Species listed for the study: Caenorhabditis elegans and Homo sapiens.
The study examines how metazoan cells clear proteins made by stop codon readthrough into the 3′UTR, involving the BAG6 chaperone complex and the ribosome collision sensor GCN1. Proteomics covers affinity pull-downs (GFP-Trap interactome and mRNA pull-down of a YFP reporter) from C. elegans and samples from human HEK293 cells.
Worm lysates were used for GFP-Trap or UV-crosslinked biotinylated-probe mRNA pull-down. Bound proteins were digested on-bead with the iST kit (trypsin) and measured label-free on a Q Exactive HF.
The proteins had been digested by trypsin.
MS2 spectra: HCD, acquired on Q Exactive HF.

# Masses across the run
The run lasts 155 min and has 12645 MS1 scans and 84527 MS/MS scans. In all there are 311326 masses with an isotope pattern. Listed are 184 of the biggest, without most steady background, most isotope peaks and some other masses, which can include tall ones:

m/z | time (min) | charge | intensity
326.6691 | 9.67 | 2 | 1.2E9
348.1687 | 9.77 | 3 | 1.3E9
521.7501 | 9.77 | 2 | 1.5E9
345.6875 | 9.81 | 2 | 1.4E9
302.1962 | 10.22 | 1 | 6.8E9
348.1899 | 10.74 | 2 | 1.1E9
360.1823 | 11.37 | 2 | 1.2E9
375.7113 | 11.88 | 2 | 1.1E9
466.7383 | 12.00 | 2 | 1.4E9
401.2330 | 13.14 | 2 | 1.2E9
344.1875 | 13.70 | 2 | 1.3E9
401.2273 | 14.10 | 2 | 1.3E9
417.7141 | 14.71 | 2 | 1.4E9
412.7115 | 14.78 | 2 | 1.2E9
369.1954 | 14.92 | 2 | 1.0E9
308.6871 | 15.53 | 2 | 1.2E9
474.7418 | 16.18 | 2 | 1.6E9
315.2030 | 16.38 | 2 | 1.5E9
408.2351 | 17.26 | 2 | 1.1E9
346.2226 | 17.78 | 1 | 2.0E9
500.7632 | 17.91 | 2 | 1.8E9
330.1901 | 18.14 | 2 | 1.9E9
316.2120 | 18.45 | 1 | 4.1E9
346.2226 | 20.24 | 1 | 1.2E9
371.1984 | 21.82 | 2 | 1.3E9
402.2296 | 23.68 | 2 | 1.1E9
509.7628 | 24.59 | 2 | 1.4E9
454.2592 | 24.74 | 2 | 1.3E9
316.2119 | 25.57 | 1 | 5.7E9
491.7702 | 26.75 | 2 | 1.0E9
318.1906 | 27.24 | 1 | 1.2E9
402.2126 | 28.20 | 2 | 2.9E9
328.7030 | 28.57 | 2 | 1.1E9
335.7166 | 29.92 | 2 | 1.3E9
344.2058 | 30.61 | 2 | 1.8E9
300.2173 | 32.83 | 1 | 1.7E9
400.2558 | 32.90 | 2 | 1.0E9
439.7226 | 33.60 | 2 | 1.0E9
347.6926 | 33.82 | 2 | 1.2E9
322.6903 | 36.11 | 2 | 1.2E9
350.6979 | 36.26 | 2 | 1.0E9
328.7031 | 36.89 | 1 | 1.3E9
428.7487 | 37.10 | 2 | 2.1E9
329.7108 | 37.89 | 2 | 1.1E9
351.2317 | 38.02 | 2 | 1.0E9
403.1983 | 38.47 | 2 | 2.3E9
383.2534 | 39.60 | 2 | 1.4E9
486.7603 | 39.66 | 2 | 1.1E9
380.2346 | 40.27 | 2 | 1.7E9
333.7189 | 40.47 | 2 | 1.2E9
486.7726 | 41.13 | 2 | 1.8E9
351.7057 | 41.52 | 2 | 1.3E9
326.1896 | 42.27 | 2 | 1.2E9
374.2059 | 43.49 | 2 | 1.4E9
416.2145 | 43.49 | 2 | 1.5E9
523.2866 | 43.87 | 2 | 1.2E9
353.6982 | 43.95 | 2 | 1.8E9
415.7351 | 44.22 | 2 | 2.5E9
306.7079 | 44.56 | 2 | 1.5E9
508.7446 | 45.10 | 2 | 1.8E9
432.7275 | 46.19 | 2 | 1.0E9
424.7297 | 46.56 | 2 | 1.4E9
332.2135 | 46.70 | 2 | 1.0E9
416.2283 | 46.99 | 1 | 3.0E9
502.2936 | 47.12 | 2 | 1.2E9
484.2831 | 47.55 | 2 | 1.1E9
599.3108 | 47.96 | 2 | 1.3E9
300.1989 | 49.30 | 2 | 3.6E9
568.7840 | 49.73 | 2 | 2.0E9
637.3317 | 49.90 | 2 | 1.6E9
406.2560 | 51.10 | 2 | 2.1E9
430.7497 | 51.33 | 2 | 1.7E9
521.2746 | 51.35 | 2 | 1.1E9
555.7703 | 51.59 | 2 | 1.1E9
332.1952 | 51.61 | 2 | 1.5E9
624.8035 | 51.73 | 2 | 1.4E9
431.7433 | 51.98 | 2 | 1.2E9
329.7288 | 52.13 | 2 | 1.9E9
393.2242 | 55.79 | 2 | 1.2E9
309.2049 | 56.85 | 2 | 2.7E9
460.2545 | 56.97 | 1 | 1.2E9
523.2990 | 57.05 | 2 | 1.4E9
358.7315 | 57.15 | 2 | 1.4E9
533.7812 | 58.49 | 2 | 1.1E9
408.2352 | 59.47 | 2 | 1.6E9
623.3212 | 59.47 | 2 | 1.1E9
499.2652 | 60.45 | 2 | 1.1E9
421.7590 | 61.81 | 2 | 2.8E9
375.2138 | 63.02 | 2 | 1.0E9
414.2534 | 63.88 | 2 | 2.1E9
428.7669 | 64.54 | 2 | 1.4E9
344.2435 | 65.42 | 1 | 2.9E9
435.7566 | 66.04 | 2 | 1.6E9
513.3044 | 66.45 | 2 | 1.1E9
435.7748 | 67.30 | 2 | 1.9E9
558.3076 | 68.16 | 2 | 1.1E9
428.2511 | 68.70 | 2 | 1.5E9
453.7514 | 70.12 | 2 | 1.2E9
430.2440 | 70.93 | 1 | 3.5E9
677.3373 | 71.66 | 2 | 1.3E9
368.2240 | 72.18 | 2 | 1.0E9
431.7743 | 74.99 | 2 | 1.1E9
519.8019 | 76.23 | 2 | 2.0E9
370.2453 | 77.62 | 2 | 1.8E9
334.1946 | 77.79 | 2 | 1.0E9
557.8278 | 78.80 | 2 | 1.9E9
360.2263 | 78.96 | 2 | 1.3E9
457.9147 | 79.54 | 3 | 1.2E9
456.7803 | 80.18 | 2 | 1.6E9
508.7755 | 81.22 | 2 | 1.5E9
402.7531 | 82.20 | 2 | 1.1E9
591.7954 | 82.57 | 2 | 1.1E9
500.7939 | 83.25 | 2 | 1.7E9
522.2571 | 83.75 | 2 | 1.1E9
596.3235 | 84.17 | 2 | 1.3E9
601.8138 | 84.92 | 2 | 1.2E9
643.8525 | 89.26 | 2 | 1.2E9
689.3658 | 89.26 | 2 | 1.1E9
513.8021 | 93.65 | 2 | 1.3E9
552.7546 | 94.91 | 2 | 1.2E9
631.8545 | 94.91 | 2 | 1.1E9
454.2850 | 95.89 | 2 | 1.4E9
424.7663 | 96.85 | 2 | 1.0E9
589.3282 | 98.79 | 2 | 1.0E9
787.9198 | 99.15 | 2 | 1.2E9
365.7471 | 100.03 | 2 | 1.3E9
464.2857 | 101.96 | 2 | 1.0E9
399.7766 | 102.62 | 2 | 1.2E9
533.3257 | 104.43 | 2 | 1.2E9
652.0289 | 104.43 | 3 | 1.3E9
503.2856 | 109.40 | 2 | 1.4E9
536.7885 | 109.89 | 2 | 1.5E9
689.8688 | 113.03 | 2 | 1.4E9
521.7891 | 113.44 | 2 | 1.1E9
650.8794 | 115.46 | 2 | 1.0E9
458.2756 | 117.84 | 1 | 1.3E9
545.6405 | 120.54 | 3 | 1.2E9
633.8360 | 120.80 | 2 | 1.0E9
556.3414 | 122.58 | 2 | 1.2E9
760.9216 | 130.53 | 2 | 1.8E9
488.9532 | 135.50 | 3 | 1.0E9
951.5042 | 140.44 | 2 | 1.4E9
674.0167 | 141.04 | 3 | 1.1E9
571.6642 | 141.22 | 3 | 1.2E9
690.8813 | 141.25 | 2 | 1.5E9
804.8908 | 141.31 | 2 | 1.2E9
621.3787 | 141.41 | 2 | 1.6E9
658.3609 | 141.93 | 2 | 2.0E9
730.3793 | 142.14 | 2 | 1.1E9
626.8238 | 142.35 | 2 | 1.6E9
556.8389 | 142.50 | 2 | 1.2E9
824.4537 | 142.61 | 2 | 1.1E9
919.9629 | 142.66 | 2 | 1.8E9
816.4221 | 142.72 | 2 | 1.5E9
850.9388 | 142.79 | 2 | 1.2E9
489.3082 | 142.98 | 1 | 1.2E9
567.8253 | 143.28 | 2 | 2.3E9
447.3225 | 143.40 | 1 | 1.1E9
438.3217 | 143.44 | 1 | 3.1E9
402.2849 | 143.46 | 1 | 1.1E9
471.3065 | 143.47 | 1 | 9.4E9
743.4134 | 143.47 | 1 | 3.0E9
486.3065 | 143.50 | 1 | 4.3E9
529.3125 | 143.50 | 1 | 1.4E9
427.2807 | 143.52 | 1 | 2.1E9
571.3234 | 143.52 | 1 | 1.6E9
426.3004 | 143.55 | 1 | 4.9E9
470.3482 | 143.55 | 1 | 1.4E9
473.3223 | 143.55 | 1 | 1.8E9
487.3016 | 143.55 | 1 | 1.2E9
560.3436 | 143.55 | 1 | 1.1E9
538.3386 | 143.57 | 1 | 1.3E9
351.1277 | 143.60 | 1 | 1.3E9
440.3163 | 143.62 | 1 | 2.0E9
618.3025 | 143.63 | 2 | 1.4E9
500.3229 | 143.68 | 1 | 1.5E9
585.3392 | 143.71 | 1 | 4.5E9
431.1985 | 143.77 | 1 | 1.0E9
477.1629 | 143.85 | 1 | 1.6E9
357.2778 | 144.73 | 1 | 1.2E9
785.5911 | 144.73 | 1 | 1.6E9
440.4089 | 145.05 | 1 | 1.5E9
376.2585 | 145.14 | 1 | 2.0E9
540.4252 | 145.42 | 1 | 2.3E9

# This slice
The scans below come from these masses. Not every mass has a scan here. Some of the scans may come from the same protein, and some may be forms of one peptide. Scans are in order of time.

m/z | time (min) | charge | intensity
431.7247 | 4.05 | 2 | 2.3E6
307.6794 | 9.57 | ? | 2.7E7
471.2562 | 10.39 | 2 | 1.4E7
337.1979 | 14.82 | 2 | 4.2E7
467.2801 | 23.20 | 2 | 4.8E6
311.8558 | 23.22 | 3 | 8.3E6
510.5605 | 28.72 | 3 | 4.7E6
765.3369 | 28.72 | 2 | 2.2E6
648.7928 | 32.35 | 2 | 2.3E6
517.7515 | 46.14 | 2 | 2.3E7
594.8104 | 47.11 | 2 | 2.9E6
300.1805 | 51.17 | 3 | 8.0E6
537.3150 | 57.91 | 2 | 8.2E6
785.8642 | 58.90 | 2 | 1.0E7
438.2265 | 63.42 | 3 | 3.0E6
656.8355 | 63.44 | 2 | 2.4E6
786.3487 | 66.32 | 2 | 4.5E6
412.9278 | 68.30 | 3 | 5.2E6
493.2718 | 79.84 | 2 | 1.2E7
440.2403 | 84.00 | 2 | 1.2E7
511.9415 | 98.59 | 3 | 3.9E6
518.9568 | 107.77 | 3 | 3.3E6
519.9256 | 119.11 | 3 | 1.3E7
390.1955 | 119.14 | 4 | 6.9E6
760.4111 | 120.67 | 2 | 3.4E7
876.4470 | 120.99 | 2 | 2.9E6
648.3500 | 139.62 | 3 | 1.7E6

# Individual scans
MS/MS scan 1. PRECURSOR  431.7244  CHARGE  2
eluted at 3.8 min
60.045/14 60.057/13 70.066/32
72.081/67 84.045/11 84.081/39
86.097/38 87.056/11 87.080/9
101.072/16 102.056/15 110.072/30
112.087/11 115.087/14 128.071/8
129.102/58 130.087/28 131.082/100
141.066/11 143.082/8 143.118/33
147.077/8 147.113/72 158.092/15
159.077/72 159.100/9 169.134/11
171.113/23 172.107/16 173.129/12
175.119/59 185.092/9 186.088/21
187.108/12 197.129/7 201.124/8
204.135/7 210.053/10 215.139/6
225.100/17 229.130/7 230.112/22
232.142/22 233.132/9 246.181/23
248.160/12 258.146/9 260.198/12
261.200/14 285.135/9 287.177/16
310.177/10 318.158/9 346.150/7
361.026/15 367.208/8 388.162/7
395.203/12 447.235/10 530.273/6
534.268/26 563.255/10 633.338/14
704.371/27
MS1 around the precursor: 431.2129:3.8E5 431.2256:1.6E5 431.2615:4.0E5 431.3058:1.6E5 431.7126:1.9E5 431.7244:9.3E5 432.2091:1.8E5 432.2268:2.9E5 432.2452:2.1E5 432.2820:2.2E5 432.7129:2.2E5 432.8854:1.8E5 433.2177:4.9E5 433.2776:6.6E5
Peaks accounted for: 147.113 (y1 +K), 310.177 (y2 +Y), 447.235 (y3 +H), 534.268 (y4 +S), 633.338 (y5 +V), 704.371 (y6 +A), 159.077 (b2 +SA), 230.112 (b3 +A), 129.102 (y1-H2O), 130.087 (y1-NH3), 141.066 (b2-H2O), 60.045 (a1), 131.082 (a2), 258.146 (AVS internal), 388.162 (SHY internal), 395.203 (AVSH internal), 72.081 (Imm-V), 84.081 (Imm-K-NH3), 110.072 (Imm-H)
Possible peptides:
- SAAVSHYK 99%
Protein: Bifunctional lysine-specific demethylase and histidyl-hydroxylase NO66 (jmjc-1, O01658)

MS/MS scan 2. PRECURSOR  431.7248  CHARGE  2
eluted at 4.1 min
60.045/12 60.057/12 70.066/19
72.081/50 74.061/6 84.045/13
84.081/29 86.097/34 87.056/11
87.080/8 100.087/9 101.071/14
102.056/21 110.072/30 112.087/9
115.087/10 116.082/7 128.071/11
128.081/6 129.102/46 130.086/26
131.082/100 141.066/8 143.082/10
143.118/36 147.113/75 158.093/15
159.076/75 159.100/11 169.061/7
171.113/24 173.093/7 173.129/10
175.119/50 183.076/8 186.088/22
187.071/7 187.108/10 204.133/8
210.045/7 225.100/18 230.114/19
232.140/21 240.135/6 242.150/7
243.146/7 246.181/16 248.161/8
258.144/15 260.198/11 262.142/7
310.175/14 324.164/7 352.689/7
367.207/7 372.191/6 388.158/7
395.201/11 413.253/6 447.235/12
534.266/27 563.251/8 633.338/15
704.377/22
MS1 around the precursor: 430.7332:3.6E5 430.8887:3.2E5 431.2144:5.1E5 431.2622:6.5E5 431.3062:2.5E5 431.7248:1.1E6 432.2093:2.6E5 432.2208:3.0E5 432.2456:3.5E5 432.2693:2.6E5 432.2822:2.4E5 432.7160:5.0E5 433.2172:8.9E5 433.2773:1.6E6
The same precursor as scan 1 and at about the same time. Recurring here: that scan's b2, b3, y1, y2, y3, y4, y5 and y6.
Peaks accounted for: 147.113 (y1 +K), 310.175 (y2 +Y), 447.235 (y3 +H), 534.266 (y4 +S), 633.338 (y5 +V), 704.377 (y6 +A), 352.689 (y6(2+)), 159.076 (b2 +SA), 230.114 (b3 +A), 129.102 (y1-H2O), 130.086 (y1-NH3), 141.066 (b2-H2O), 60.045 (a1), 131.082 (a2), 115.087 (AA-CO internal), 143.082 (AA internal), 143.118 (AV-CO internal), 171.113 (AV internal), 187.108 (VS internal), 225.100 (SH internal), 240.135 (AVS-H2O internal), 242.150 (AAV internal), 258.144 (AVS internal), 324.164 (VSH internal), 395.201 (AVSH internal), 72.081 (Imm-V), 84.081 (Imm-K-NH3), 110.072 (Imm-H)
Possible peptides:
- SAAVSHYK 99%
Protein: Bifunctional lysine-specific demethylase and histidyl-hydroxylase NO66 (jmjc-1, O01658)

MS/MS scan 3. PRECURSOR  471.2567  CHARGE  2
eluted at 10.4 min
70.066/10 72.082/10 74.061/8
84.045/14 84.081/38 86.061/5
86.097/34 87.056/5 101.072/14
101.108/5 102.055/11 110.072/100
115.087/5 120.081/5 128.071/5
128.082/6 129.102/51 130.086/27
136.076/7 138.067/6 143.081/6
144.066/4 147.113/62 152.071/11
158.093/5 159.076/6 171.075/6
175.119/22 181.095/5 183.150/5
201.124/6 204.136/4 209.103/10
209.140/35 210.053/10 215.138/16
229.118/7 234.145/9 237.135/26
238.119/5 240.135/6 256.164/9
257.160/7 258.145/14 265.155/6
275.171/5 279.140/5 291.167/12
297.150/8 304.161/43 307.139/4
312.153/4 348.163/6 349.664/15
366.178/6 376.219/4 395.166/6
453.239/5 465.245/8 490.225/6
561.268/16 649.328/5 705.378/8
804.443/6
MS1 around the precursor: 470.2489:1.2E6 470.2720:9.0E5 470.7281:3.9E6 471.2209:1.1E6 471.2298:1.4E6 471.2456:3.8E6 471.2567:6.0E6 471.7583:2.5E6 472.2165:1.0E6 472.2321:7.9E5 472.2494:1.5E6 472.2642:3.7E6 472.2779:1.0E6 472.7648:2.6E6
Peaks accounted for: 147.113 (y1 +K), 275.171 (y2 +Q), 376.219 (y3 +T), 705.378 (y6 +EVT), 804.443 (y7 +V), 237.135 (b2 +HV), 366.178 (b3 +E), 465.245 (b4 +V), 129.102 (y1-H2O), 130.086 (y1-NH3), 257.160 (y2-H2O), 258.145 (y2-NH3), 348.163 (b3-H2O), 649.328 (b6-H2O), 209.140 (a2), 72.082 (Imm-V), 74.061 (Imm-T), 84.045 (Imm-E-H2O), 84.081 (Imm-K-NH3), 101.072 (Imm-Q), 101.108 (Imm-K), 102.055 (Imm-E), 110.072 (Imm-H)
Possible peptides:
- HVEVTTQK 99%
Protein: Bifunctional lysine-specific demethylase and histidyl-hydroxylase NO66 (jmjc-1, O01658)

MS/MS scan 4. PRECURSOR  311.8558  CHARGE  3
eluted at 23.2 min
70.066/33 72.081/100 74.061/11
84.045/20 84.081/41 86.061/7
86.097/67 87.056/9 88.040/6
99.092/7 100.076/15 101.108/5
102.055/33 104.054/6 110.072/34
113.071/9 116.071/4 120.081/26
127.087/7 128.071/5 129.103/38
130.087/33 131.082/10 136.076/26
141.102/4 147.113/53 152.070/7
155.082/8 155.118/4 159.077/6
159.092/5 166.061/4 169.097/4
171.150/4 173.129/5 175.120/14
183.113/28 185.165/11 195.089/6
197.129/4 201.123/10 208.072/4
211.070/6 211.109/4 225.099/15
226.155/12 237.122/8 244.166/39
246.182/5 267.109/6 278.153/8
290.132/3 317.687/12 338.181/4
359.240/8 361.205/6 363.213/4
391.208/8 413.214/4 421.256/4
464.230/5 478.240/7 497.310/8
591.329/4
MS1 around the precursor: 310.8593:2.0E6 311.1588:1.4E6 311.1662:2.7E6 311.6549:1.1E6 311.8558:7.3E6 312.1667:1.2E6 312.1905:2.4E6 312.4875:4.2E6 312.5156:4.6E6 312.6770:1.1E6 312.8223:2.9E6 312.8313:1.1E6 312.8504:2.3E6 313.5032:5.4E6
Peaks accounted for: 147.113 (y1 +K), 74.061 (y1(2+)), 244.166 (y2 +P), 497.310 (y5 +GPV), 317.687 (y6(2+) +H), 361.205 (y7(2+) +S), 591.329 (b6), 129.103 (y1-H2O), 130.087 (y1-NH3), 226.155 (y2-H2O), 185.165 (a2), 127.087 (GP-CO internal), 155.082 (GP internal), 173.129 (LS-CO internal), 183.113 (LS-H2O internal), 195.089 (HG internal), 197.129 (PV internal), 201.123 (LS internal), 225.099 (SH internal), 338.181 (LSH internal), 391.208 (HGPV internal), 70.066 (Imm-P), 72.081 (Imm-V), 84.081 (Imm-K-NH3), 86.097 (Imm-L/I), 101.108 (Imm-K), 110.072 (Imm-H)
Possible peptides:
- VLSHGPVPK 99%
Protein: Bifunctional lysine-specific demethylase and histidyl-hydroxylase NO66 (jmjc-1, O01658)

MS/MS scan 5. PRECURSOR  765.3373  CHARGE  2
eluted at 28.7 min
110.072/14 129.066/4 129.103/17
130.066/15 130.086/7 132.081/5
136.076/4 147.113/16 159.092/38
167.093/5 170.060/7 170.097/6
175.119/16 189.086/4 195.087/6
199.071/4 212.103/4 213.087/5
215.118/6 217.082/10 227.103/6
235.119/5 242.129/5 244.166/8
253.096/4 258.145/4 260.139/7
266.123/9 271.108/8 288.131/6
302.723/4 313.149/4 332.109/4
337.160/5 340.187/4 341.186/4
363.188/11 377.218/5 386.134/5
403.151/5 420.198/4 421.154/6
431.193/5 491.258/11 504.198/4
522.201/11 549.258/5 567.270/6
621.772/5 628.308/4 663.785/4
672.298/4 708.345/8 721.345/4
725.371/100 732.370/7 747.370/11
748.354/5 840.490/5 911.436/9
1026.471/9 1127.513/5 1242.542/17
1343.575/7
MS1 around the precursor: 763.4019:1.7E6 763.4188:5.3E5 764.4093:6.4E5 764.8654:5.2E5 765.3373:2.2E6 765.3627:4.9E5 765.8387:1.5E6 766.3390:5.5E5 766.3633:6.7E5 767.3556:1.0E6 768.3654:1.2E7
Peaks accounted for: 175.119 (y1 +R), 377.218 (y3 +TT), 491.258 (y4 +N), 628.308 (y5 +H), 725.371 (y6 +P), 363.188 (y6(2+)), 911.436 (y8 +AD), 1026.471 (y9 +D), 1127.513 (y10 +T), 1242.542 (y11 +D), 621.772 (y11(2+)), 1343.575 (y12 +T), 672.298 (y12(2+)), 288.131 (b2 +WT), 708.345 (y6-NH3), 663.785 (y12-NH3(2+)), 260.139 (a2), 189.086 (TD-CO internal), 199.071 (TD-H2O internal), 213.087 (DP internal), 217.082 (TD internal), 235.119 (PH internal), 332.109 (DTD internal), 110.072 (Imm-H), 159.092 (Imm-W)
Possible peptides:
- WTDTDADPHNTTR 99%
Protein: Delta(9)-fatty-acid desaturase fat-6 (fat-6, G5EGN2) (or a close relative)

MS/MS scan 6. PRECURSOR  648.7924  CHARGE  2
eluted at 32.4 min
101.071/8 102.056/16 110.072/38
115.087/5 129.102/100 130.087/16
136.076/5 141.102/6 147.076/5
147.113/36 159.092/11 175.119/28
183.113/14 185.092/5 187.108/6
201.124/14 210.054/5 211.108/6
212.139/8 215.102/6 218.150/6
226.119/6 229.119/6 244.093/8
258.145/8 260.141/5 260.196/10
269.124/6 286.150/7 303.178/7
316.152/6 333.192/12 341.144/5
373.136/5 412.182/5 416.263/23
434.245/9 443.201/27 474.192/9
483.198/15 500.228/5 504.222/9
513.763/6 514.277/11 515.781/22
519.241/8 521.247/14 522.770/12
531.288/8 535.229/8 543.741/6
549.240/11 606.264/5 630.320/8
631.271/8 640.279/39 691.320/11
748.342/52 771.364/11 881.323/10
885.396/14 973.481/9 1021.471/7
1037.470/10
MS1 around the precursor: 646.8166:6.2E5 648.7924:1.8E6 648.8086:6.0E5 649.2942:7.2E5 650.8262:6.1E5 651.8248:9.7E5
Peaks accounted for: 175.119 (y1 +R), 303.178 (y2 +Q), 416.263 (y3 +I), 531.288 (y4 +D), 691.320 (y5 +C(cam)), 748.342 (y6 +G), 885.396 (y7 +H), 443.201 (y7(2+)), 500.228 (y8(2+) +N), 543.741 (y9(2+) +S), 211.108 (b2 +(pyro)-QV), 412.182 (b4 +SN), 549.240 (b5 +H), 606.264 (b6 +G), 881.323 (b8 +C(cam)D), 286.150 (y2-NH3), 535.229 (y9-NH3(2+)), 183.113 (a2), 521.247 (a5), 640.279 (parent-NH3(2+)), 101.071 (Imm-Q), 110.072 (Imm-H)
Possible peptides:
- (pyro)-QVSNHGC(cam)DIQR 99%
Protein: Delta(9)-fatty-acid desaturase fat-6 (fat-6, G5EGN2)

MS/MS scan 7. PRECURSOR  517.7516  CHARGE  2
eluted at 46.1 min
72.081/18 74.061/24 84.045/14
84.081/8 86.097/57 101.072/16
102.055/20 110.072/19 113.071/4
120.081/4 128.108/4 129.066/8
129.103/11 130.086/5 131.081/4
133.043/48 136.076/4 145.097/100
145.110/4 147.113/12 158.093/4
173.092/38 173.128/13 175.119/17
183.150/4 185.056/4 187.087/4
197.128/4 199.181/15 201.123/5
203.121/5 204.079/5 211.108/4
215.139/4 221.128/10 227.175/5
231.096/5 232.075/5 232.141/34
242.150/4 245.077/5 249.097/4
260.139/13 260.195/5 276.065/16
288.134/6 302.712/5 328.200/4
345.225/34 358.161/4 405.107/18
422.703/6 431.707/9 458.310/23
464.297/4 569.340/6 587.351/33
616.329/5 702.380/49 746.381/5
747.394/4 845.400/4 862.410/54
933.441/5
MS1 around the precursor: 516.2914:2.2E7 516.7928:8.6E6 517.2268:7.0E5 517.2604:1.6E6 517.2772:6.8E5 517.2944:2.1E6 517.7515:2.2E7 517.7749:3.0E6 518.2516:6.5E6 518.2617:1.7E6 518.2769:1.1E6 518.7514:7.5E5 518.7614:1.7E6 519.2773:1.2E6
Peaks accounted for: 175.119 (y1 +R), 232.141 (y2 +G), 345.225 (y3 +I), 458.310 (y4 +I), 587.351 (y5 +E), 702.380 (y6 +D), 862.410 (y7 +C(cam)), 431.707 (y7(2+)), 933.441 (y8 +A), 173.092 (b2 +TA), 158.093 (y1-NH3), 328.200 (y3-NH3), 569.340 (y5-H2O), 422.703 (y7-H2O(2+)), 74.061 (a1), 145.097 (a2), 199.181 (II-CO internal), 204.079 (AC(cam)-CO internal), 227.175 (II internal), 232.075 (AC(cam) internal), 245.077 (DE internal), 276.065 (C(cam)D internal), 358.161 (DEI internal), 405.107 (C(cam)DE internal), 84.045 (Imm-E-H2O), 86.097 (Imm-L/I), 102.055 (Imm-E), 133.043 (Imm-C(cam))
Possible peptides:
- TAC(cam)DEIIGR 99%
Protein: Delta(9)-fatty-acid desaturase fat-6 (fat-6, G5EGN2)

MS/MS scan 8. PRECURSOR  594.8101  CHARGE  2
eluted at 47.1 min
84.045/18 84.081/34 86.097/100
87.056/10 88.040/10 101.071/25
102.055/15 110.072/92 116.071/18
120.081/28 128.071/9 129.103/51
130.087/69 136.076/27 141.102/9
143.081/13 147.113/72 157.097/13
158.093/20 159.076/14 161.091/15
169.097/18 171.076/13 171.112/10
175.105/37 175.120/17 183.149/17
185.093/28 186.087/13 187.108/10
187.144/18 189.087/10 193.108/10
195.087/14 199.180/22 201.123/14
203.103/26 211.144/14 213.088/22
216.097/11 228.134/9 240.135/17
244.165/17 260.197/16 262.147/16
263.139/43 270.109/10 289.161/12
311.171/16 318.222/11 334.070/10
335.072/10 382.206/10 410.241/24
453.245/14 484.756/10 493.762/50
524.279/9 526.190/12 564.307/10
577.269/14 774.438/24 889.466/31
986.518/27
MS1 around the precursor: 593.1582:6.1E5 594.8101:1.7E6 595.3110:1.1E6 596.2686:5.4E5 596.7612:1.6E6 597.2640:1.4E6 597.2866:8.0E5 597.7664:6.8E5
Peaks accounted for: 147.113 (y1 +K), 260.197 (y2 +I), 774.438 (y7), 889.466 (y8 +D), 986.518 (y9 +P), 493.762 (y9(2+)), 203.103 (b2 +TT), 129.103 (y1-H2O), 130.087 (y1-NH3), 484.756 (y9-H2O(2+)), 185.093 (b2-H2O), 270.109 (PDG internal), 84.045 (Imm-E-H2O), 84.081 (Imm-K-NH3), 86.097 (Imm-L/I), 88.040 (Imm-D), 101.071 (Imm-Q), 102.055 (Imm-E)
Possible peptides:
- TTPDGTEVQIK 90%
Protein: Uncharacterized protein C02F5.2 (C02F5.2, P34279)

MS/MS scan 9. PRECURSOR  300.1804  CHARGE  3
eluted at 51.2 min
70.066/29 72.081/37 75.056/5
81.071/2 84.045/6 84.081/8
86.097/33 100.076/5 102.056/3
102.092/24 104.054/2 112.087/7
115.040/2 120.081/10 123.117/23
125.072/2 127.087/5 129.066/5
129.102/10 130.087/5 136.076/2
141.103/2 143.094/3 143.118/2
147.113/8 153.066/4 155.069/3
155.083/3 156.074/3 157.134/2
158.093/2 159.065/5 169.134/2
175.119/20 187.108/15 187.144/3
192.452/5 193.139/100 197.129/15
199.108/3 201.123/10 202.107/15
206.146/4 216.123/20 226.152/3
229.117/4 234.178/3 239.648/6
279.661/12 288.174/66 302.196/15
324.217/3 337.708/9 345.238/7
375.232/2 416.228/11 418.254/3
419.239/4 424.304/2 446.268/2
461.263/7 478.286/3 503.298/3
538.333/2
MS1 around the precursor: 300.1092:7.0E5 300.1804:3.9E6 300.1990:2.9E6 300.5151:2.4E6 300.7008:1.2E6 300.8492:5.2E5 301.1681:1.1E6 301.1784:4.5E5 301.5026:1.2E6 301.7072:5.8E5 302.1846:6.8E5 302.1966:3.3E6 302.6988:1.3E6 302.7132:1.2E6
Peaks accounted for: 175.119 (y1 +R), 419.239 (y3 +MI), 288.174 (y4(2+) +R), 192.452 (y4(3+)), 337.708 (y5(2+) +V), 158.093 (y1-NH3), 279.661 (y4-NH3(2+)), 84.045 (a1), 197.129 (a2), 72.081 (Imm-V), 86.097 (Imm-L/I), 104.054 (Imm-M), 112.087 (Imm-R-NH3)
Possible peptides:
- (pyro)-QIVRMIR 75%
- anything else 25%
Protein: UBR-type domain-containing protein (ubr-4, A0A0S4XR36), if the peptide is right

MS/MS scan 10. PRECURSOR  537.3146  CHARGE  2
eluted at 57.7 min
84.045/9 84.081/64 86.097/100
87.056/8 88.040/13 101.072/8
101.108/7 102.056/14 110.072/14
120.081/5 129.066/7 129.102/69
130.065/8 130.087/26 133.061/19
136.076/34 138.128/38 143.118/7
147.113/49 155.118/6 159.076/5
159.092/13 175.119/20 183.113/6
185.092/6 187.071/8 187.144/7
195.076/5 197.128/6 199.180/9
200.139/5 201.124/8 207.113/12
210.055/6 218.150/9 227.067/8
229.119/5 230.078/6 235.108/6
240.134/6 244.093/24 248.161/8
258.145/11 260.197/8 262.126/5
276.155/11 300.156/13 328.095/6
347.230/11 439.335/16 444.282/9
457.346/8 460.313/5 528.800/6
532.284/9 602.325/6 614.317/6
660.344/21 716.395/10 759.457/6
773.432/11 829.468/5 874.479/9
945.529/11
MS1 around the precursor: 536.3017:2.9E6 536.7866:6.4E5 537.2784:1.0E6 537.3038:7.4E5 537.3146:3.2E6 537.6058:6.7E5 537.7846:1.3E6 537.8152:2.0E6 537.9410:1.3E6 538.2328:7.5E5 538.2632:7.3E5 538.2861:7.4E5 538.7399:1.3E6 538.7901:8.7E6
Peaks accounted for: 147.113 (y1 +K), 260.197 (y2 +I), 347.230 (y3 +S), 460.313 (y4 +L), 759.457 (y7 +GEI), 874.479 (y8 +N(deam)), 945.529 (y9 +A), 200.139 (b2 +KA), 614.317 (b6), 129.102 (y1-H2O), 130.087 (y1-NH3), 183.113 (b2-NH3), 101.108 (a1), 528.800 (parent-NH3(2+)), 244.093 (AN(deam)G internal), 300.156 (GEI internal), 84.045 (Imm-E-H2O), 84.081 (Imm-K-NH3), 86.097 (Imm-L/I), 102.056 (Imm-E)
Possible peptides:
- KAN(deam)GEILSIK 98%
Protein: Large ribosomal subunit protein eL20 (rpl-18A, O44480)

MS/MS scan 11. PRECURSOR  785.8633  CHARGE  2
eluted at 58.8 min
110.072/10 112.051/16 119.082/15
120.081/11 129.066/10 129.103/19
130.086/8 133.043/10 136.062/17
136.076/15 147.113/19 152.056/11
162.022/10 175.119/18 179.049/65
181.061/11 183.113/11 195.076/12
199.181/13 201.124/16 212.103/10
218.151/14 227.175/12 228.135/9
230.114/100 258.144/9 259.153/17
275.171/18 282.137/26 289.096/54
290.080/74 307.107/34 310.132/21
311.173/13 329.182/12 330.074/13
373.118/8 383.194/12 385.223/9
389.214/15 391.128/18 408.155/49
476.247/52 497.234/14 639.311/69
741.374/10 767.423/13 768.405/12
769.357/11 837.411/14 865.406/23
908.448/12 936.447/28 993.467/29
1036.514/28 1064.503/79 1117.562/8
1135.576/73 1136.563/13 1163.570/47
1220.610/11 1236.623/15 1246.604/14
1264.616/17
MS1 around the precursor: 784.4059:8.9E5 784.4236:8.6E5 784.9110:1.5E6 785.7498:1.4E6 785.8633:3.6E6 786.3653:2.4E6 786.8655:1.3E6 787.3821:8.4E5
Peaks accounted for: 179.049 (y1 +C(cam)), 307.107 (y2 +Q), 408.155 (y3 +T), 865.406 (b7), 936.447 (b8 +A), 993.467 (b9 +G), 497.234 (b9(2+)), 1064.503 (b10 +A), 1163.570 (b11 +V), 1264.616 (b12 +T), 289.096 (y2-H2O), 290.080 (y2-NH3), 391.128 (y3-NH3), 1246.604 (b12-H2O), 837.411 (a7), 908.448 (a8), 1036.514 (a10), 1135.576 (a11), 1236.623 (a12), 228.135 (VAG internal), 311.173 (VTQ-H2O internal), 329.182 (VTQ internal), 133.043 (Imm-C(cam)), 136.076 (Imm-Y)
Possible peptides:
- EYRDTTVAGAVTQC(cam) 99%
Protein: Large ribosomal subunit protein eL20 (rpl-18A, O44480)

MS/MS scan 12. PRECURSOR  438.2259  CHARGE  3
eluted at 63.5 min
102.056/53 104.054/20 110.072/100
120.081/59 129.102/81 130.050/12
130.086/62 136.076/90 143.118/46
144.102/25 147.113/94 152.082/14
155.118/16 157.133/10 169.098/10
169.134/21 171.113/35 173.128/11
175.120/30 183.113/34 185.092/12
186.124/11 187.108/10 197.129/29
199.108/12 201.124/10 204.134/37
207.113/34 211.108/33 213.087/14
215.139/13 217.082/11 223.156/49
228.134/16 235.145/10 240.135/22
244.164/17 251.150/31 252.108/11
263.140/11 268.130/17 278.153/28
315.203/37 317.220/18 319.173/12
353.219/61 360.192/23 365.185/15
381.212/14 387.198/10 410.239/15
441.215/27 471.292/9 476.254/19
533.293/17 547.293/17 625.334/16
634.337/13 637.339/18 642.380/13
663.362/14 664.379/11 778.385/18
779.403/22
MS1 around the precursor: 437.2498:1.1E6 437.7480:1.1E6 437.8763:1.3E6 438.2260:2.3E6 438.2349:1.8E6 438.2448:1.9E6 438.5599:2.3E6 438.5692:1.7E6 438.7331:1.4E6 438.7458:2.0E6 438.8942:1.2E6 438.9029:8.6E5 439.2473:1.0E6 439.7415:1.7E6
Peaks accounted for: 147.113 (y1 +K), 278.153 (y2 +M), 441.215 (y3 +Y), 637.339 (y5 +PV), 319.173 (y5(2+)), 476.254 (b4), 547.293 (b5 +A), 387.198 (b7(2+) +EP), 129.102 (y1-H2O), 130.086 (y1-NH3), 360.192 (PVY internal), 102.056 (Imm-E), 104.054 (Imm-M), 120.081 (Imm-F), 136.076 (Imm-Y)
Possible peptides:
- KFEAAEPVYMK 99%
Protein: Probable Hsp90 co-chaperone cdc37 (cdc-37, O02108)

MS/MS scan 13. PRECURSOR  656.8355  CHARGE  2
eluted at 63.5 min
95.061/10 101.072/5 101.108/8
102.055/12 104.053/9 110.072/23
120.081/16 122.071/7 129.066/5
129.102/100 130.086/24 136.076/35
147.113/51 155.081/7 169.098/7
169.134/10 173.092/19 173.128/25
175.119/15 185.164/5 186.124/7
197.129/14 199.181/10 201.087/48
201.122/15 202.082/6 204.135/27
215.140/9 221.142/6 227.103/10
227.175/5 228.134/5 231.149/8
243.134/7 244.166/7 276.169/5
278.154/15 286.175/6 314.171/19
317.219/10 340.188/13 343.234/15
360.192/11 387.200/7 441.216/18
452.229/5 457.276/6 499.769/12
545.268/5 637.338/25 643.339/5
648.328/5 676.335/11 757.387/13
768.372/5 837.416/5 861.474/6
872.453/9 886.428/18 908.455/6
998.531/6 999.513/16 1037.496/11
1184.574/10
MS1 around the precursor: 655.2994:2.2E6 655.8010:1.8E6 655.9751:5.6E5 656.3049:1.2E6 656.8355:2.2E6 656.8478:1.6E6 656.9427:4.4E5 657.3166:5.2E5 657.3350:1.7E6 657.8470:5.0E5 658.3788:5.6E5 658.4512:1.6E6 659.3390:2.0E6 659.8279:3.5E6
Same neutral mass as scan 12, at another charge and at about the same time. Recurring here: scan 12's b7(2+), y1, y2, y3 and y5.
Peaks accounted for: 147.113 (y1 +K), 278.154 (y2 +M), 441.216 (y3 +Y), 637.338 (y5 +PV), 837.416 (y7 +AE), 908.455 (y8 +A), 1037.496 (y9 +E), 1184.574 (y10 +F), 276.169 (b2 +KF), 676.335 (b6), 387.200 (b7(2+) +P), 872.453 (b8 +V), 129.102 (y1-H2O), 130.086 (y1-NH3), 101.108 (a1), 648.328 (parent-NH3(2+)), 360.192 (PVY internal), 102.055 (Imm-E), 104.053 (Imm-M), 120.081 (Imm-F), 136.076 (Imm-Y)
Possible peptides:
- KFEAAEPVYMK 99%
Protein: Probable Hsp90 co-chaperone cdc37 (cdc-37, O02108)

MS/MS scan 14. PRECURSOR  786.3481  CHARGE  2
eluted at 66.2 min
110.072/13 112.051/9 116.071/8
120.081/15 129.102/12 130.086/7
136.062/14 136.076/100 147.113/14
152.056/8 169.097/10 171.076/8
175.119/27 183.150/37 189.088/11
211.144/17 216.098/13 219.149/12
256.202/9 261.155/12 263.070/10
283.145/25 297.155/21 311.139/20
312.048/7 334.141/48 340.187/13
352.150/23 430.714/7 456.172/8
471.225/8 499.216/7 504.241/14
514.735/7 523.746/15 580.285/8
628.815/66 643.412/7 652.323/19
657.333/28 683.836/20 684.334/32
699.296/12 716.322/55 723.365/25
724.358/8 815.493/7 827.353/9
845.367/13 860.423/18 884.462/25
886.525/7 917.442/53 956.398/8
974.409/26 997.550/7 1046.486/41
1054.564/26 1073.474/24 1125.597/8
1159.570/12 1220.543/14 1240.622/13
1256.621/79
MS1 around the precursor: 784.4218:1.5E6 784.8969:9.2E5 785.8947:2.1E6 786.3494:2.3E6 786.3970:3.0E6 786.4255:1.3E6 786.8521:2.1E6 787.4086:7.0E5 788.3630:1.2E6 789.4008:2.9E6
Peaks accounted for: 147.113 (y1 +K), 261.155 (y2 +N), 504.241 (y4 +NE), 716.322 (y6 +PD), 845.367 (y7 +E), 974.409 (y8 +E), 1073.474 (y9 +V), 1220.543 (y10 +F), 189.088 (b2 +ST), 352.150 (b3 +Y), 499.216 (b4 +F), 129.102 (y1-H2O), 130.086 (y1-NH3), 699.296 (y6-NH3), 827.353 (y7-H2O), 956.398 (y8-H2O), 171.076 (b2-H2O), 334.141 (b3-H2O), 471.225 (a4), 456.172 (EPDN internal), 120.081 (Imm-F), 136.076 (Imm-Y)
Possible peptides:
- STYFVEEPDNENK 99%
Protein: Bifunctional lysine-specific demethylase and histidyl-hydroxylase NO66 (jmjc-1, O01658)

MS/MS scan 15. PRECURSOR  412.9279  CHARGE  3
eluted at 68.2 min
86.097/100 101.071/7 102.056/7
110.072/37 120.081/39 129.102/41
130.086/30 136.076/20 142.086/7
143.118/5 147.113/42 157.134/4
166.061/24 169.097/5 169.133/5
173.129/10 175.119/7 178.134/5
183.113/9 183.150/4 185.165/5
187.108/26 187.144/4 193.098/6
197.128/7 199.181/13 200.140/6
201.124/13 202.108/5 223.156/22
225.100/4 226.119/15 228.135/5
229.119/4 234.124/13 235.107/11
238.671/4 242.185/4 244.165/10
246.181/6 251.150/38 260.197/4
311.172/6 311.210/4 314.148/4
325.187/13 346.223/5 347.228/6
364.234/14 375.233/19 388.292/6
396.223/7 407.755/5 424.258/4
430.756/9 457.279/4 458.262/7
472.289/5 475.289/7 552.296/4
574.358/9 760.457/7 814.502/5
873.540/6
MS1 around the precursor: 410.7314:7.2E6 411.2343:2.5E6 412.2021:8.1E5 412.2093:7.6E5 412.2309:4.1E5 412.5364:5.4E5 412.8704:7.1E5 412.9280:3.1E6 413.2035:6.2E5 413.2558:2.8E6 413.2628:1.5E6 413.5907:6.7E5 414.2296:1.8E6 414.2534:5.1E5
Peaks accounted for: 147.113 (y1 +K), 246.181 (y2 +V), 347.228 (y3 +T), 475.289 (y4 +Q), 574.358 (y5 +V), 760.457 (y6 +K(cm)), 873.540 (y7 +L), 375.233 (y9(3+) +HI), 251.150 (b2 +IH), 364.234 (b3 +I), 129.102 (y1-H2O), 130.086 (y1-NH3), 457.279 (y4-H2O), 458.262 (y4-NH3), 346.223 (b3-H2O), 223.156 (a2), 173.129 (TV-CO internal), 183.113 (TV-H2O internal), 200.140 (VQ-CO internal), 201.124 (TV internal), 228.135 (VQ internal), 86.097 (Imm-L/I), 101.071 (Imm-Q), 110.072 (Imm-H)
Possible peptides:
- IHILK(cm)VQTVK 75%
- anything else 25%
Protein: Large ribosomal subunit protein eL20 (rpl-18A, O44480), if the peptide is right

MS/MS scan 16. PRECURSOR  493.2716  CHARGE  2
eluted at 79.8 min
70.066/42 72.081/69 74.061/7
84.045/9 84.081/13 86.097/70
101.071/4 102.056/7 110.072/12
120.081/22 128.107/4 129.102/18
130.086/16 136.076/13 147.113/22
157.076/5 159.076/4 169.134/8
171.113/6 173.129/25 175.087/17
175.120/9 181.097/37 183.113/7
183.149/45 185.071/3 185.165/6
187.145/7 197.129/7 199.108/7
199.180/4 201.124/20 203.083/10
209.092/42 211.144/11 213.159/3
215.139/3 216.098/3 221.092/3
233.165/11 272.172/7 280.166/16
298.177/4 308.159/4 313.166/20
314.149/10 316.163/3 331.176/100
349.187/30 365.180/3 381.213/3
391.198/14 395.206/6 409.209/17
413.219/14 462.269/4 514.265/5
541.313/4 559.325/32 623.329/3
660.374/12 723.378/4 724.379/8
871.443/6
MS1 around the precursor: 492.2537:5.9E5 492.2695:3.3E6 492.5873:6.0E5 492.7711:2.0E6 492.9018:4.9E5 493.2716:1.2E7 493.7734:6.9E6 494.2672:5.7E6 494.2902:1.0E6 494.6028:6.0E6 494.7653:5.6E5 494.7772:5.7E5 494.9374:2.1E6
Peaks accounted for: 147.113 (y1 +K), 349.187 (y2 +W(ox)), 462.269 (y3 +I), 559.325 (y4 +P), 280.166 (y4(2+)), 660.374 (y5 +T), 129.102 (y1-H2O), 130.086 (y1-NH3), 331.176 (y2-H2O), 541.313 (y4-H2O), 209.092 (b2-H2O), 308.159 (b3-H2O), 409.209 (b4-H2O), 102.056 (a1), 199.108 (a2), 298.177 (a3), 169.134 (PV-CO internal), 173.129 (VT-CO internal), 183.113 (VT-H2O internal), 183.149 (PI-CO internal), 197.129 (PV internal), 201.124 (VT internal), 211.144 (PI internal), 316.163 (IW(ox) internal), 413.219 (PIW(ox) internal), 514.265 (TPIW(ox) internal), 70.066 (Imm-P), 72.081 (Imm-V), 74.061 (Imm-T), 84.045 (Imm-E-H2O), 84.081 (Imm-K-NH3), 86.097 (Imm-L/I)
Possible peptides:
- EPVTPIW(ox)K 90%
Protein: Large ribosomal subunit protein eL20 (rpl-18A, O44480)

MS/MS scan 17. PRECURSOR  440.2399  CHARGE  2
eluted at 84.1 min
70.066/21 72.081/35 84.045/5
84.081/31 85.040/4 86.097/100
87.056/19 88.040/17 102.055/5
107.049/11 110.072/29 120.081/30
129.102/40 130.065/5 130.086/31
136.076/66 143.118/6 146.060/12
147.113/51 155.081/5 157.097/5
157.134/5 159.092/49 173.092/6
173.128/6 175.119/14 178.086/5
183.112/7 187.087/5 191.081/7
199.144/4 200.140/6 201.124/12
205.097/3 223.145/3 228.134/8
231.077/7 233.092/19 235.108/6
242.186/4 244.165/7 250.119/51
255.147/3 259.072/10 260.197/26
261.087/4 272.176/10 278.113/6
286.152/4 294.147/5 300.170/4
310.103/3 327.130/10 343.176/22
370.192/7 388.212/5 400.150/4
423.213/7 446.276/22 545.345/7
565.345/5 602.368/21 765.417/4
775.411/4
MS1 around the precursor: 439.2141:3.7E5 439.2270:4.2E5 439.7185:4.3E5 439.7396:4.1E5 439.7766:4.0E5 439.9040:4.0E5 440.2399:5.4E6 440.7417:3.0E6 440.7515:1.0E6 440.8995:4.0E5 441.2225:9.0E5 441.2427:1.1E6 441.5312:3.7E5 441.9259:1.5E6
Peaks accounted for: 147.113 (y1 +K), 260.197 (y2 +L), 446.276 (y3 +W), 545.345 (y4 +V), 602.368 (y5 +G), 278.113 (b2 +NY), 129.102 (y1-H2O), 130.086 (y1-NH3), 242.186 (y2-H2O), 261.087 (b2-NH3), 87.056 (a1), 250.119 (a2), 157.097 (GV internal), 272.176 (WL-CO internal), 300.170 (WL internal), 343.176 (GVW internal), 72.081 (Imm-V), 84.081 (Imm-K-NH3), 86.097 (Imm-L/I), 136.076 (Imm-Y), 159.092 (Imm-W)
Possible peptides:
- NYGVWLK 99%
Protein: Large ribosomal subunit protein eL20 (rpl-18A, O44480)

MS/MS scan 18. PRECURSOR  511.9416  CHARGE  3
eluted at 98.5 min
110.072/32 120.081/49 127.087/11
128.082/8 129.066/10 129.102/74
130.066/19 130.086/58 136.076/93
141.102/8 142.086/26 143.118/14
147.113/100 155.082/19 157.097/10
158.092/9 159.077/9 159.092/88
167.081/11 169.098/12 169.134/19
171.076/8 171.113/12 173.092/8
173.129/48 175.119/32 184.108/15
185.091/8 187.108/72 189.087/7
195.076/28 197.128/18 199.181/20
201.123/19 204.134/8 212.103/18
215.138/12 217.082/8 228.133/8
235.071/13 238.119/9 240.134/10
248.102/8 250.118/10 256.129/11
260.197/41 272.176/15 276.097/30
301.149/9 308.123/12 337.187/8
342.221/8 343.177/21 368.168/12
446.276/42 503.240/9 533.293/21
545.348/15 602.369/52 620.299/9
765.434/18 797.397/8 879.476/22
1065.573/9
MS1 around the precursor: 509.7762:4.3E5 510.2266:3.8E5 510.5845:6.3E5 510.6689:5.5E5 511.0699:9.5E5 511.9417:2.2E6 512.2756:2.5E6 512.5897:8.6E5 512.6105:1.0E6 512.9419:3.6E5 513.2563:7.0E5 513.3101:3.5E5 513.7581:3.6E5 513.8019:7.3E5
Against scan 17, the neutral mass is about 654.34 Da heavier. The peaks in common include that scan's y1, y2, y3, y4 and y5.
Peaks accounted for: 147.113 (y1 +K), 260.197 (y2 +L), 446.276 (y3 +W), 545.348 (y4 +V), 602.369 (y5 +G), 765.434 (y6 +Y), 879.476 (y7 +N), 1065.573 (y8 +K(cm)), 533.293 (y8(2+)), 212.103 (b2 +NP), 129.102 (y1-H2O), 130.086 (y1-NH3), 195.076 (b2-NH3), 184.108 (a2), 127.087 (PG-CO internal), 155.082 (PG internal), 157.097 (GV internal), 159.077 (GT internal), 173.129 (TV-CO internal), 201.123 (TV internal), 238.119 (PGT-H2O internal), 256.129 (PGT internal), 301.149 (K(cm)N internal), 343.177 (GVW internal), 136.076 (Imm-Y), 159.092 (Imm-W)
Possible peptides:
- NPGTVK(cm)NYGVWLK 75%
- anything else 25%
Protein: Large ribosomal subunit protein eL20 (rpl-18A, O44480), if the peptide is right

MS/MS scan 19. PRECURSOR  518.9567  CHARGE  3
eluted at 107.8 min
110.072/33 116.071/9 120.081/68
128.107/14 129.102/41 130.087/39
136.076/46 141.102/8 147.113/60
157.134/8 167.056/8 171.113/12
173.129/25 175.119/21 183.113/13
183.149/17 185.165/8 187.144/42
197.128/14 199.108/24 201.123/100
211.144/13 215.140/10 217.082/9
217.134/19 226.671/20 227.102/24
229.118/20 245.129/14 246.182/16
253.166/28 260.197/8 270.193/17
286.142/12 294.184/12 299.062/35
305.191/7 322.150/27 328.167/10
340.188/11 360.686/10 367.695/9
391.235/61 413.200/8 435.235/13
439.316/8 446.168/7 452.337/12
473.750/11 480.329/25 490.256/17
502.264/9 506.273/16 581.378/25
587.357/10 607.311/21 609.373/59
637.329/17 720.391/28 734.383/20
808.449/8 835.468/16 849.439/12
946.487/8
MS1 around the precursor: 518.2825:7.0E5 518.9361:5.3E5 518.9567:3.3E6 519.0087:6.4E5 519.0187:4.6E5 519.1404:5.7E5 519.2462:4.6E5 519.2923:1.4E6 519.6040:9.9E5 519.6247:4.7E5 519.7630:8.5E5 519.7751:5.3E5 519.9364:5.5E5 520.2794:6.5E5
Peaks accounted for: 147.113 (y1 +K), 294.184 (y2 +F), 391.235 (y3 +P), 607.311 (y5 +SE), 720.391 (y6 +L), 849.439 (y7 +E), 946.487 (y8 +P), 473.750 (y8(2+)), 270.193 (b2 +LR), 480.329 (b4 +PL), 609.373 (b5 +E), 305.191 (b5(2+)), 835.468 (b7 +PE), 129.102 (y1-H2O), 130.087 (y1-NH3), 502.264 (y4-H2O), 253.166 (b2-NH3), 175.119 (b3-H2O(2+)), 452.337 (a4), 581.378 (a5), 340.188 (PLE internal), 120.081 (Imm-F)
Possible peptides:
- LRPLEPELSEPFK 99%
Protein: Exosome complex component CSL4 homolog (exos-1, Q9XXD2)

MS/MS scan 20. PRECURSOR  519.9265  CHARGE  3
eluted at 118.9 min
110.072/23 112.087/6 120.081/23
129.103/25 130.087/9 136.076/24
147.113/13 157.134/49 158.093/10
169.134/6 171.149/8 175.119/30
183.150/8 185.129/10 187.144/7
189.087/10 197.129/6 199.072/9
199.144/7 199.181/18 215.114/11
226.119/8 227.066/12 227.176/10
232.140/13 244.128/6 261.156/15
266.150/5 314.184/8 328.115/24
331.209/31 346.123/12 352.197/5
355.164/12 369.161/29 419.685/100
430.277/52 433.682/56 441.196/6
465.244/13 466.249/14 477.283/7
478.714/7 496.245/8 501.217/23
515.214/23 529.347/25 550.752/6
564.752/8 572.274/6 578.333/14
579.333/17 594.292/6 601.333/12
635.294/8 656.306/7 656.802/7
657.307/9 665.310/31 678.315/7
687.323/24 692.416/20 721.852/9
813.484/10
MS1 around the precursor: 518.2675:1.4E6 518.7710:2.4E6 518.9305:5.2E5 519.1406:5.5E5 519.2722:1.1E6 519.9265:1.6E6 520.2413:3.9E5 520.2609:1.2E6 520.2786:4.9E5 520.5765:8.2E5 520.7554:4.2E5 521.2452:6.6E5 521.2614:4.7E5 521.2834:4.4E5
Peaks accounted for: 175.119 (y1 +R), 232.140 (y2 +G), 331.209 (y3 +V), 430.277 (y4 +V), 529.347 (y5 +V), 692.416 (y6 +Y), 687.323 (y12(2+)), 496.245 (y13(3+) +L), 185.129 (b2 +AL), 158.093 (y1-NH3), 215.114 (y2-NH3), 314.184 (y3-NH3), 678.315 (y12-H2O(2+)), 157.134 (a2), 112.087 (Imm-R-NH3), 136.076 (Imm-Y)
Possible peptides:
- ALGETLNEYVVVGR and a calcium ion in place of two protons (+37.947 Da), position not fixed by the fragments 90%
Protein: Large ribosomal subunit protein eL20 (rpl-18A, O44480)

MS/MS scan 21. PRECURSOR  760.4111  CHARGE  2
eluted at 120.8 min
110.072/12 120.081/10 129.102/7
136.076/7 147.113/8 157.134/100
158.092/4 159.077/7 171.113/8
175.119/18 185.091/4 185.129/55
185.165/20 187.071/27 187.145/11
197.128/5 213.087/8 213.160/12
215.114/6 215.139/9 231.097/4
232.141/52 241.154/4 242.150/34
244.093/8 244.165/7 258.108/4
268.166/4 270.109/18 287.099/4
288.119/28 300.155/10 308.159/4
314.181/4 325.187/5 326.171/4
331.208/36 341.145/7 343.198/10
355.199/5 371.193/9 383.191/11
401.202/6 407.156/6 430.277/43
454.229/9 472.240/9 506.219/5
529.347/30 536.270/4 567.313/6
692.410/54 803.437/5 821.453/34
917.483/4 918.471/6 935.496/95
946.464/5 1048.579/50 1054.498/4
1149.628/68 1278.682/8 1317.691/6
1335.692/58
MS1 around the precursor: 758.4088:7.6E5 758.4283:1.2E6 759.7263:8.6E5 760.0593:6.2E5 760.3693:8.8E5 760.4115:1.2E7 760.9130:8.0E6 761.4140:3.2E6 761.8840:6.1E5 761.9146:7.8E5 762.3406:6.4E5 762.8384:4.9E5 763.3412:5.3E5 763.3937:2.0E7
Relative to scan 20, the neutral mass is about 37.95 Da lighter. The peaks in common include scan 20's b2, y1, y2, y3, y4, y5 and y6.
Peaks accounted for: 175.119 (y1 +R), 232.141 (y2 +G), 331.208 (y3 +V), 430.277 (y4 +V), 529.347 (y5 +V), 692.410 (y6 +Y), 821.453 (y7 +E), 935.496 (y8 +N), 1048.579 (y9 +L), 1149.628 (y10 +T), 1335.692 (y12 +GE), 185.129 (b2 +AL), 242.150 (b3 +G), 371.193 (b4 +E), 472.240 (b5 +T), 158.092 (y1-NH3), 215.114 (y2-NH3), 314.181 (y3-NH3), 803.437 (y7-H2O), 917.483 (y8-H2O), 918.471 (y8-NH3), 1317.691 (y12-H2O), 454.229 (b5-H2O), 567.313 (b6-H2O), 157.134 (a2), 343.198 (a4), 159.077 (GE-CO internal), 171.113 (LG internal), 187.071 (GE internal), 187.145 (TL-CO internal), 197.128 (TL-H2O internal), 213.087 (ET-H2O internal), 215.139 (TL internal), 231.097 (ET internal), 244.093 (NE internal), 270.109 (GET-H2O internal), 288.119 (GET internal), 300.155 (LGE internal), 401.202 (LGET internal), 407.156 (NEY internal), 136.076 (Imm-Y)
Possible peptides:
- ALGETLNEYVVVGR 99%
Protein: Large ribosomal subunit protein eL20 (rpl-18A, O44480)

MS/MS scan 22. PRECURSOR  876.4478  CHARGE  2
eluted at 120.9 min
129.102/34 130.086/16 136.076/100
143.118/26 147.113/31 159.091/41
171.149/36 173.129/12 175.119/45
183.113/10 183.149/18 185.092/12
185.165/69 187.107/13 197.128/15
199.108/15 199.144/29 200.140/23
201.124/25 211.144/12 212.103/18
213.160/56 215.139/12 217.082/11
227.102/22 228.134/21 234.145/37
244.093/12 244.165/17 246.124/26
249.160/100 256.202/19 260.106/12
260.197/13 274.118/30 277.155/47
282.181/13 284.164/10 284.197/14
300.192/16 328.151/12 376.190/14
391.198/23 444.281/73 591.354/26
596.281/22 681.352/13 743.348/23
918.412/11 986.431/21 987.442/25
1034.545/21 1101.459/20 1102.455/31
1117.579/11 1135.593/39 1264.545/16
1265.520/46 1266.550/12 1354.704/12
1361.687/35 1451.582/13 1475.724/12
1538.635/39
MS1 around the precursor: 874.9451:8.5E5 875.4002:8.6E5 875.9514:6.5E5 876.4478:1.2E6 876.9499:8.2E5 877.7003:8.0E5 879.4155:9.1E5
Peaks accounted for: 147.113 (y1 +K), 234.145 (y2 +S), 444.281 (y4 +PI), 591.354 (y5 +F), 1034.545 (y10), 1135.593 (y11 +T), 1361.687 (y13 +PE), 681.352 (y13(2+)), 1475.724 (y14 +N), 277.155 (b2 +YI), 391.198 (b3 +N), 129.102 (y1-H2O), 130.086 (y1-NH3), 1117.579 (y11-H2O), 249.160 (a2), 328.151 (PET internal), 136.076 (Imm-Y)
Possible peptides:
- YINPETGGSEIFPISK 99%
Protein: SH2 domain-containing protein (CELE_F32B6.4, O45432)
Likely also present: LVSWYDNEFGYSNR (2+, m/z 875.40): 175.119 (y1), 213.160 (b2), 300.192 (b3), 596.281 (y5), 743.348 (y6), 986.431 (y8), 1101.459 (y9)

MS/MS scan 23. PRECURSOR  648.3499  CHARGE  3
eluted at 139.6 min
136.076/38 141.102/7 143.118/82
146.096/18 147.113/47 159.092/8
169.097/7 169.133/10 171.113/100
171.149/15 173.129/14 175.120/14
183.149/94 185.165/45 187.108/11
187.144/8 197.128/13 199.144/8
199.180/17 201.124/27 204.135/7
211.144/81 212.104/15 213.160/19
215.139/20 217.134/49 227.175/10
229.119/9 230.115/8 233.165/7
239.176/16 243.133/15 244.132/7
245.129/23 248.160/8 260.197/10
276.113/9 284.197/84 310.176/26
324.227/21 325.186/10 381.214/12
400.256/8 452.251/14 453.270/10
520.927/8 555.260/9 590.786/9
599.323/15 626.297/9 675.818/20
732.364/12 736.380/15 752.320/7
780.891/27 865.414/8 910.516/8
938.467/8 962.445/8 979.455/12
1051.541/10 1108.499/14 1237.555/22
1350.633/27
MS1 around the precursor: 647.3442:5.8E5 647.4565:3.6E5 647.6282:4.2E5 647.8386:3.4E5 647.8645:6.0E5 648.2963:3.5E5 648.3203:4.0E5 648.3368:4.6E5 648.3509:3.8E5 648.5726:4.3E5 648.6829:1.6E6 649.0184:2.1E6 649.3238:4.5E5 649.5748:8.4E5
Peaks accounted for: 147.113 (y1 +K), 310.176 (y2 +Y), 381.214 (y3 +A), 452.251 (y4 +A), 599.323 (y5 +F), 736.380 (y6 +H), 865.414 (y7 +E), 979.455 (y8 +N), 1108.499 (y9 +E), 1237.555 (y10 +E), 1350.633 (y11 +L), 675.818 (y11(2+)), 732.364 (y12(2+) +L), 780.891 (y13(2+) +P), 171.113 (b2 +AV), 284.197 (b3 +I), 962.445 (y8-NH3), 143.118 (a2), 169.133 (VP-CO internal), 183.149 (PL-CO internal), 185.165 (VI-CO internal), 197.128 (VP internal), 199.180 (LL-CO internal), 211.144 (PL internal), 213.160 (VI internal), 215.139 (LE-CO internal), 227.175 (LL internal), 243.133 (LE internal), 324.227 (PLL internal), 453.270 (PLLE internal), 136.076 (Imm-Y)
Possible peptides:
- AVIVPLLEENEHFAAYK 99%
Protein: xanthine dehydrogenase (xdh-1, O17892)

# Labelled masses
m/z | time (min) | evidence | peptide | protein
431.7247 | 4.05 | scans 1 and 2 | SAAVSHYK | jmjc-1
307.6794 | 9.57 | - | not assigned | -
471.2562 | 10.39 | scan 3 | HVEVTTQK | jmjc-1
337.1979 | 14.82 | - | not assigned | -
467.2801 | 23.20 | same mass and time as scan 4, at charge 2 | VLSHGPVPK | jmjc-1
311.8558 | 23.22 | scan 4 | VLSHGPVPK | jmjc-1
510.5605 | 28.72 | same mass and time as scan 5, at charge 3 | WTDTDADPHNTTR | fat-6 (or a close relative)
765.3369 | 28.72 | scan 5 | WTDTDADPHNTTR | fat-6 (or a close relative)
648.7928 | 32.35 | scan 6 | (pyro)-QVSNHGC(cam)DIQR | fat-6
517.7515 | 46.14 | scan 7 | TAC(cam)DEIIGR | fat-6
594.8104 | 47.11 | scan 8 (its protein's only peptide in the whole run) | TTPDGTEVQIK | C02F5.2 (rests on one peptide)
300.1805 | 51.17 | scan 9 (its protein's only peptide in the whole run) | (pyro)-QIVRMIR (uncertain) | ubr-4, if the peptide is right (rests on one peptide)
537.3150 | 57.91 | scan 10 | KAN(deam)GEILSIK | rpl-18A
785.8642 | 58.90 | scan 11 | EYRDTTVAGAVTQC(cam) | rpl-18A
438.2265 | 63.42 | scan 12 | KFEAAEPVYMK | cdc-37
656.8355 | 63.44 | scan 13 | KFEAAEPVYMK | cdc-37
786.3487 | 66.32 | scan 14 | STYFVEEPDNENK | jmjc-1
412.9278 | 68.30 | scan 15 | IHILK(cm)VQTVK (uncertain) | rpl-18A, if the peptide is right
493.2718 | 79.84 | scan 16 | EPVTPIW(ox)K | rpl-18A
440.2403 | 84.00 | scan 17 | NYGVWLK | rpl-18A
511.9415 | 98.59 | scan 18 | NPGTVK(cm)NYGVWLK (uncertain) | rpl-18A, if the peptide is right
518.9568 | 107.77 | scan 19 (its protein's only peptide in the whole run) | LRPLEPELSEPFK | exos-1 (rests on one peptide)
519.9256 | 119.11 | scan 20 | ALGETLNEYVVVGR with a calcium ion in place of two protons (+37.947 Da); the site is not settled | rpl-18A
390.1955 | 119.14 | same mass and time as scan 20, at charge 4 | ALGETLNEYVVVGR with a calcium ion in place of two protons (+37.947 Da) (unlocalised) | rpl-18A
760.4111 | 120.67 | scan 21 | ALGETLNEYVVVGR | rpl-18A
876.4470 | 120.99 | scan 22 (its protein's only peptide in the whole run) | YINPETGGSEIFPISK | SH2 domain-containing protein (O45432) (rests on one peptide)
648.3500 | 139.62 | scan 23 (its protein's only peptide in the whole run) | AVIVPLLEENEHFAAYK | xdh-1 (rests on one peptide)

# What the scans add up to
- Scans 1, 2, 3, 4 and 14: 4 peptides of Bifunctional lysine-specific demethylase and histidyl-hydroxylase NO66 (jmjc-1, O01658). These scans cover residues 33-40, 69-77, 86-93 and 133-145 of its 748 residues.
- Scans 5, 6 and 7: 3 peptides of Delta(9)-fatty-acid desaturase fat-6 (fat-6, G5EGN2). These scans cover residues 140-152 and 315-334 of its 339 residues. 1 of the peptides could also come from a close relative.
- Scans 10, 11, 16, 17, 20 and 21: 5 peptides of Large ribosomal subunit protein eL20 (rpl-18A, O44480). These scans cover residues 5-18, 25-32, 59-68, 80-86 and 99-112 of its 180 residues. Scans 15 and 18 may belong here too.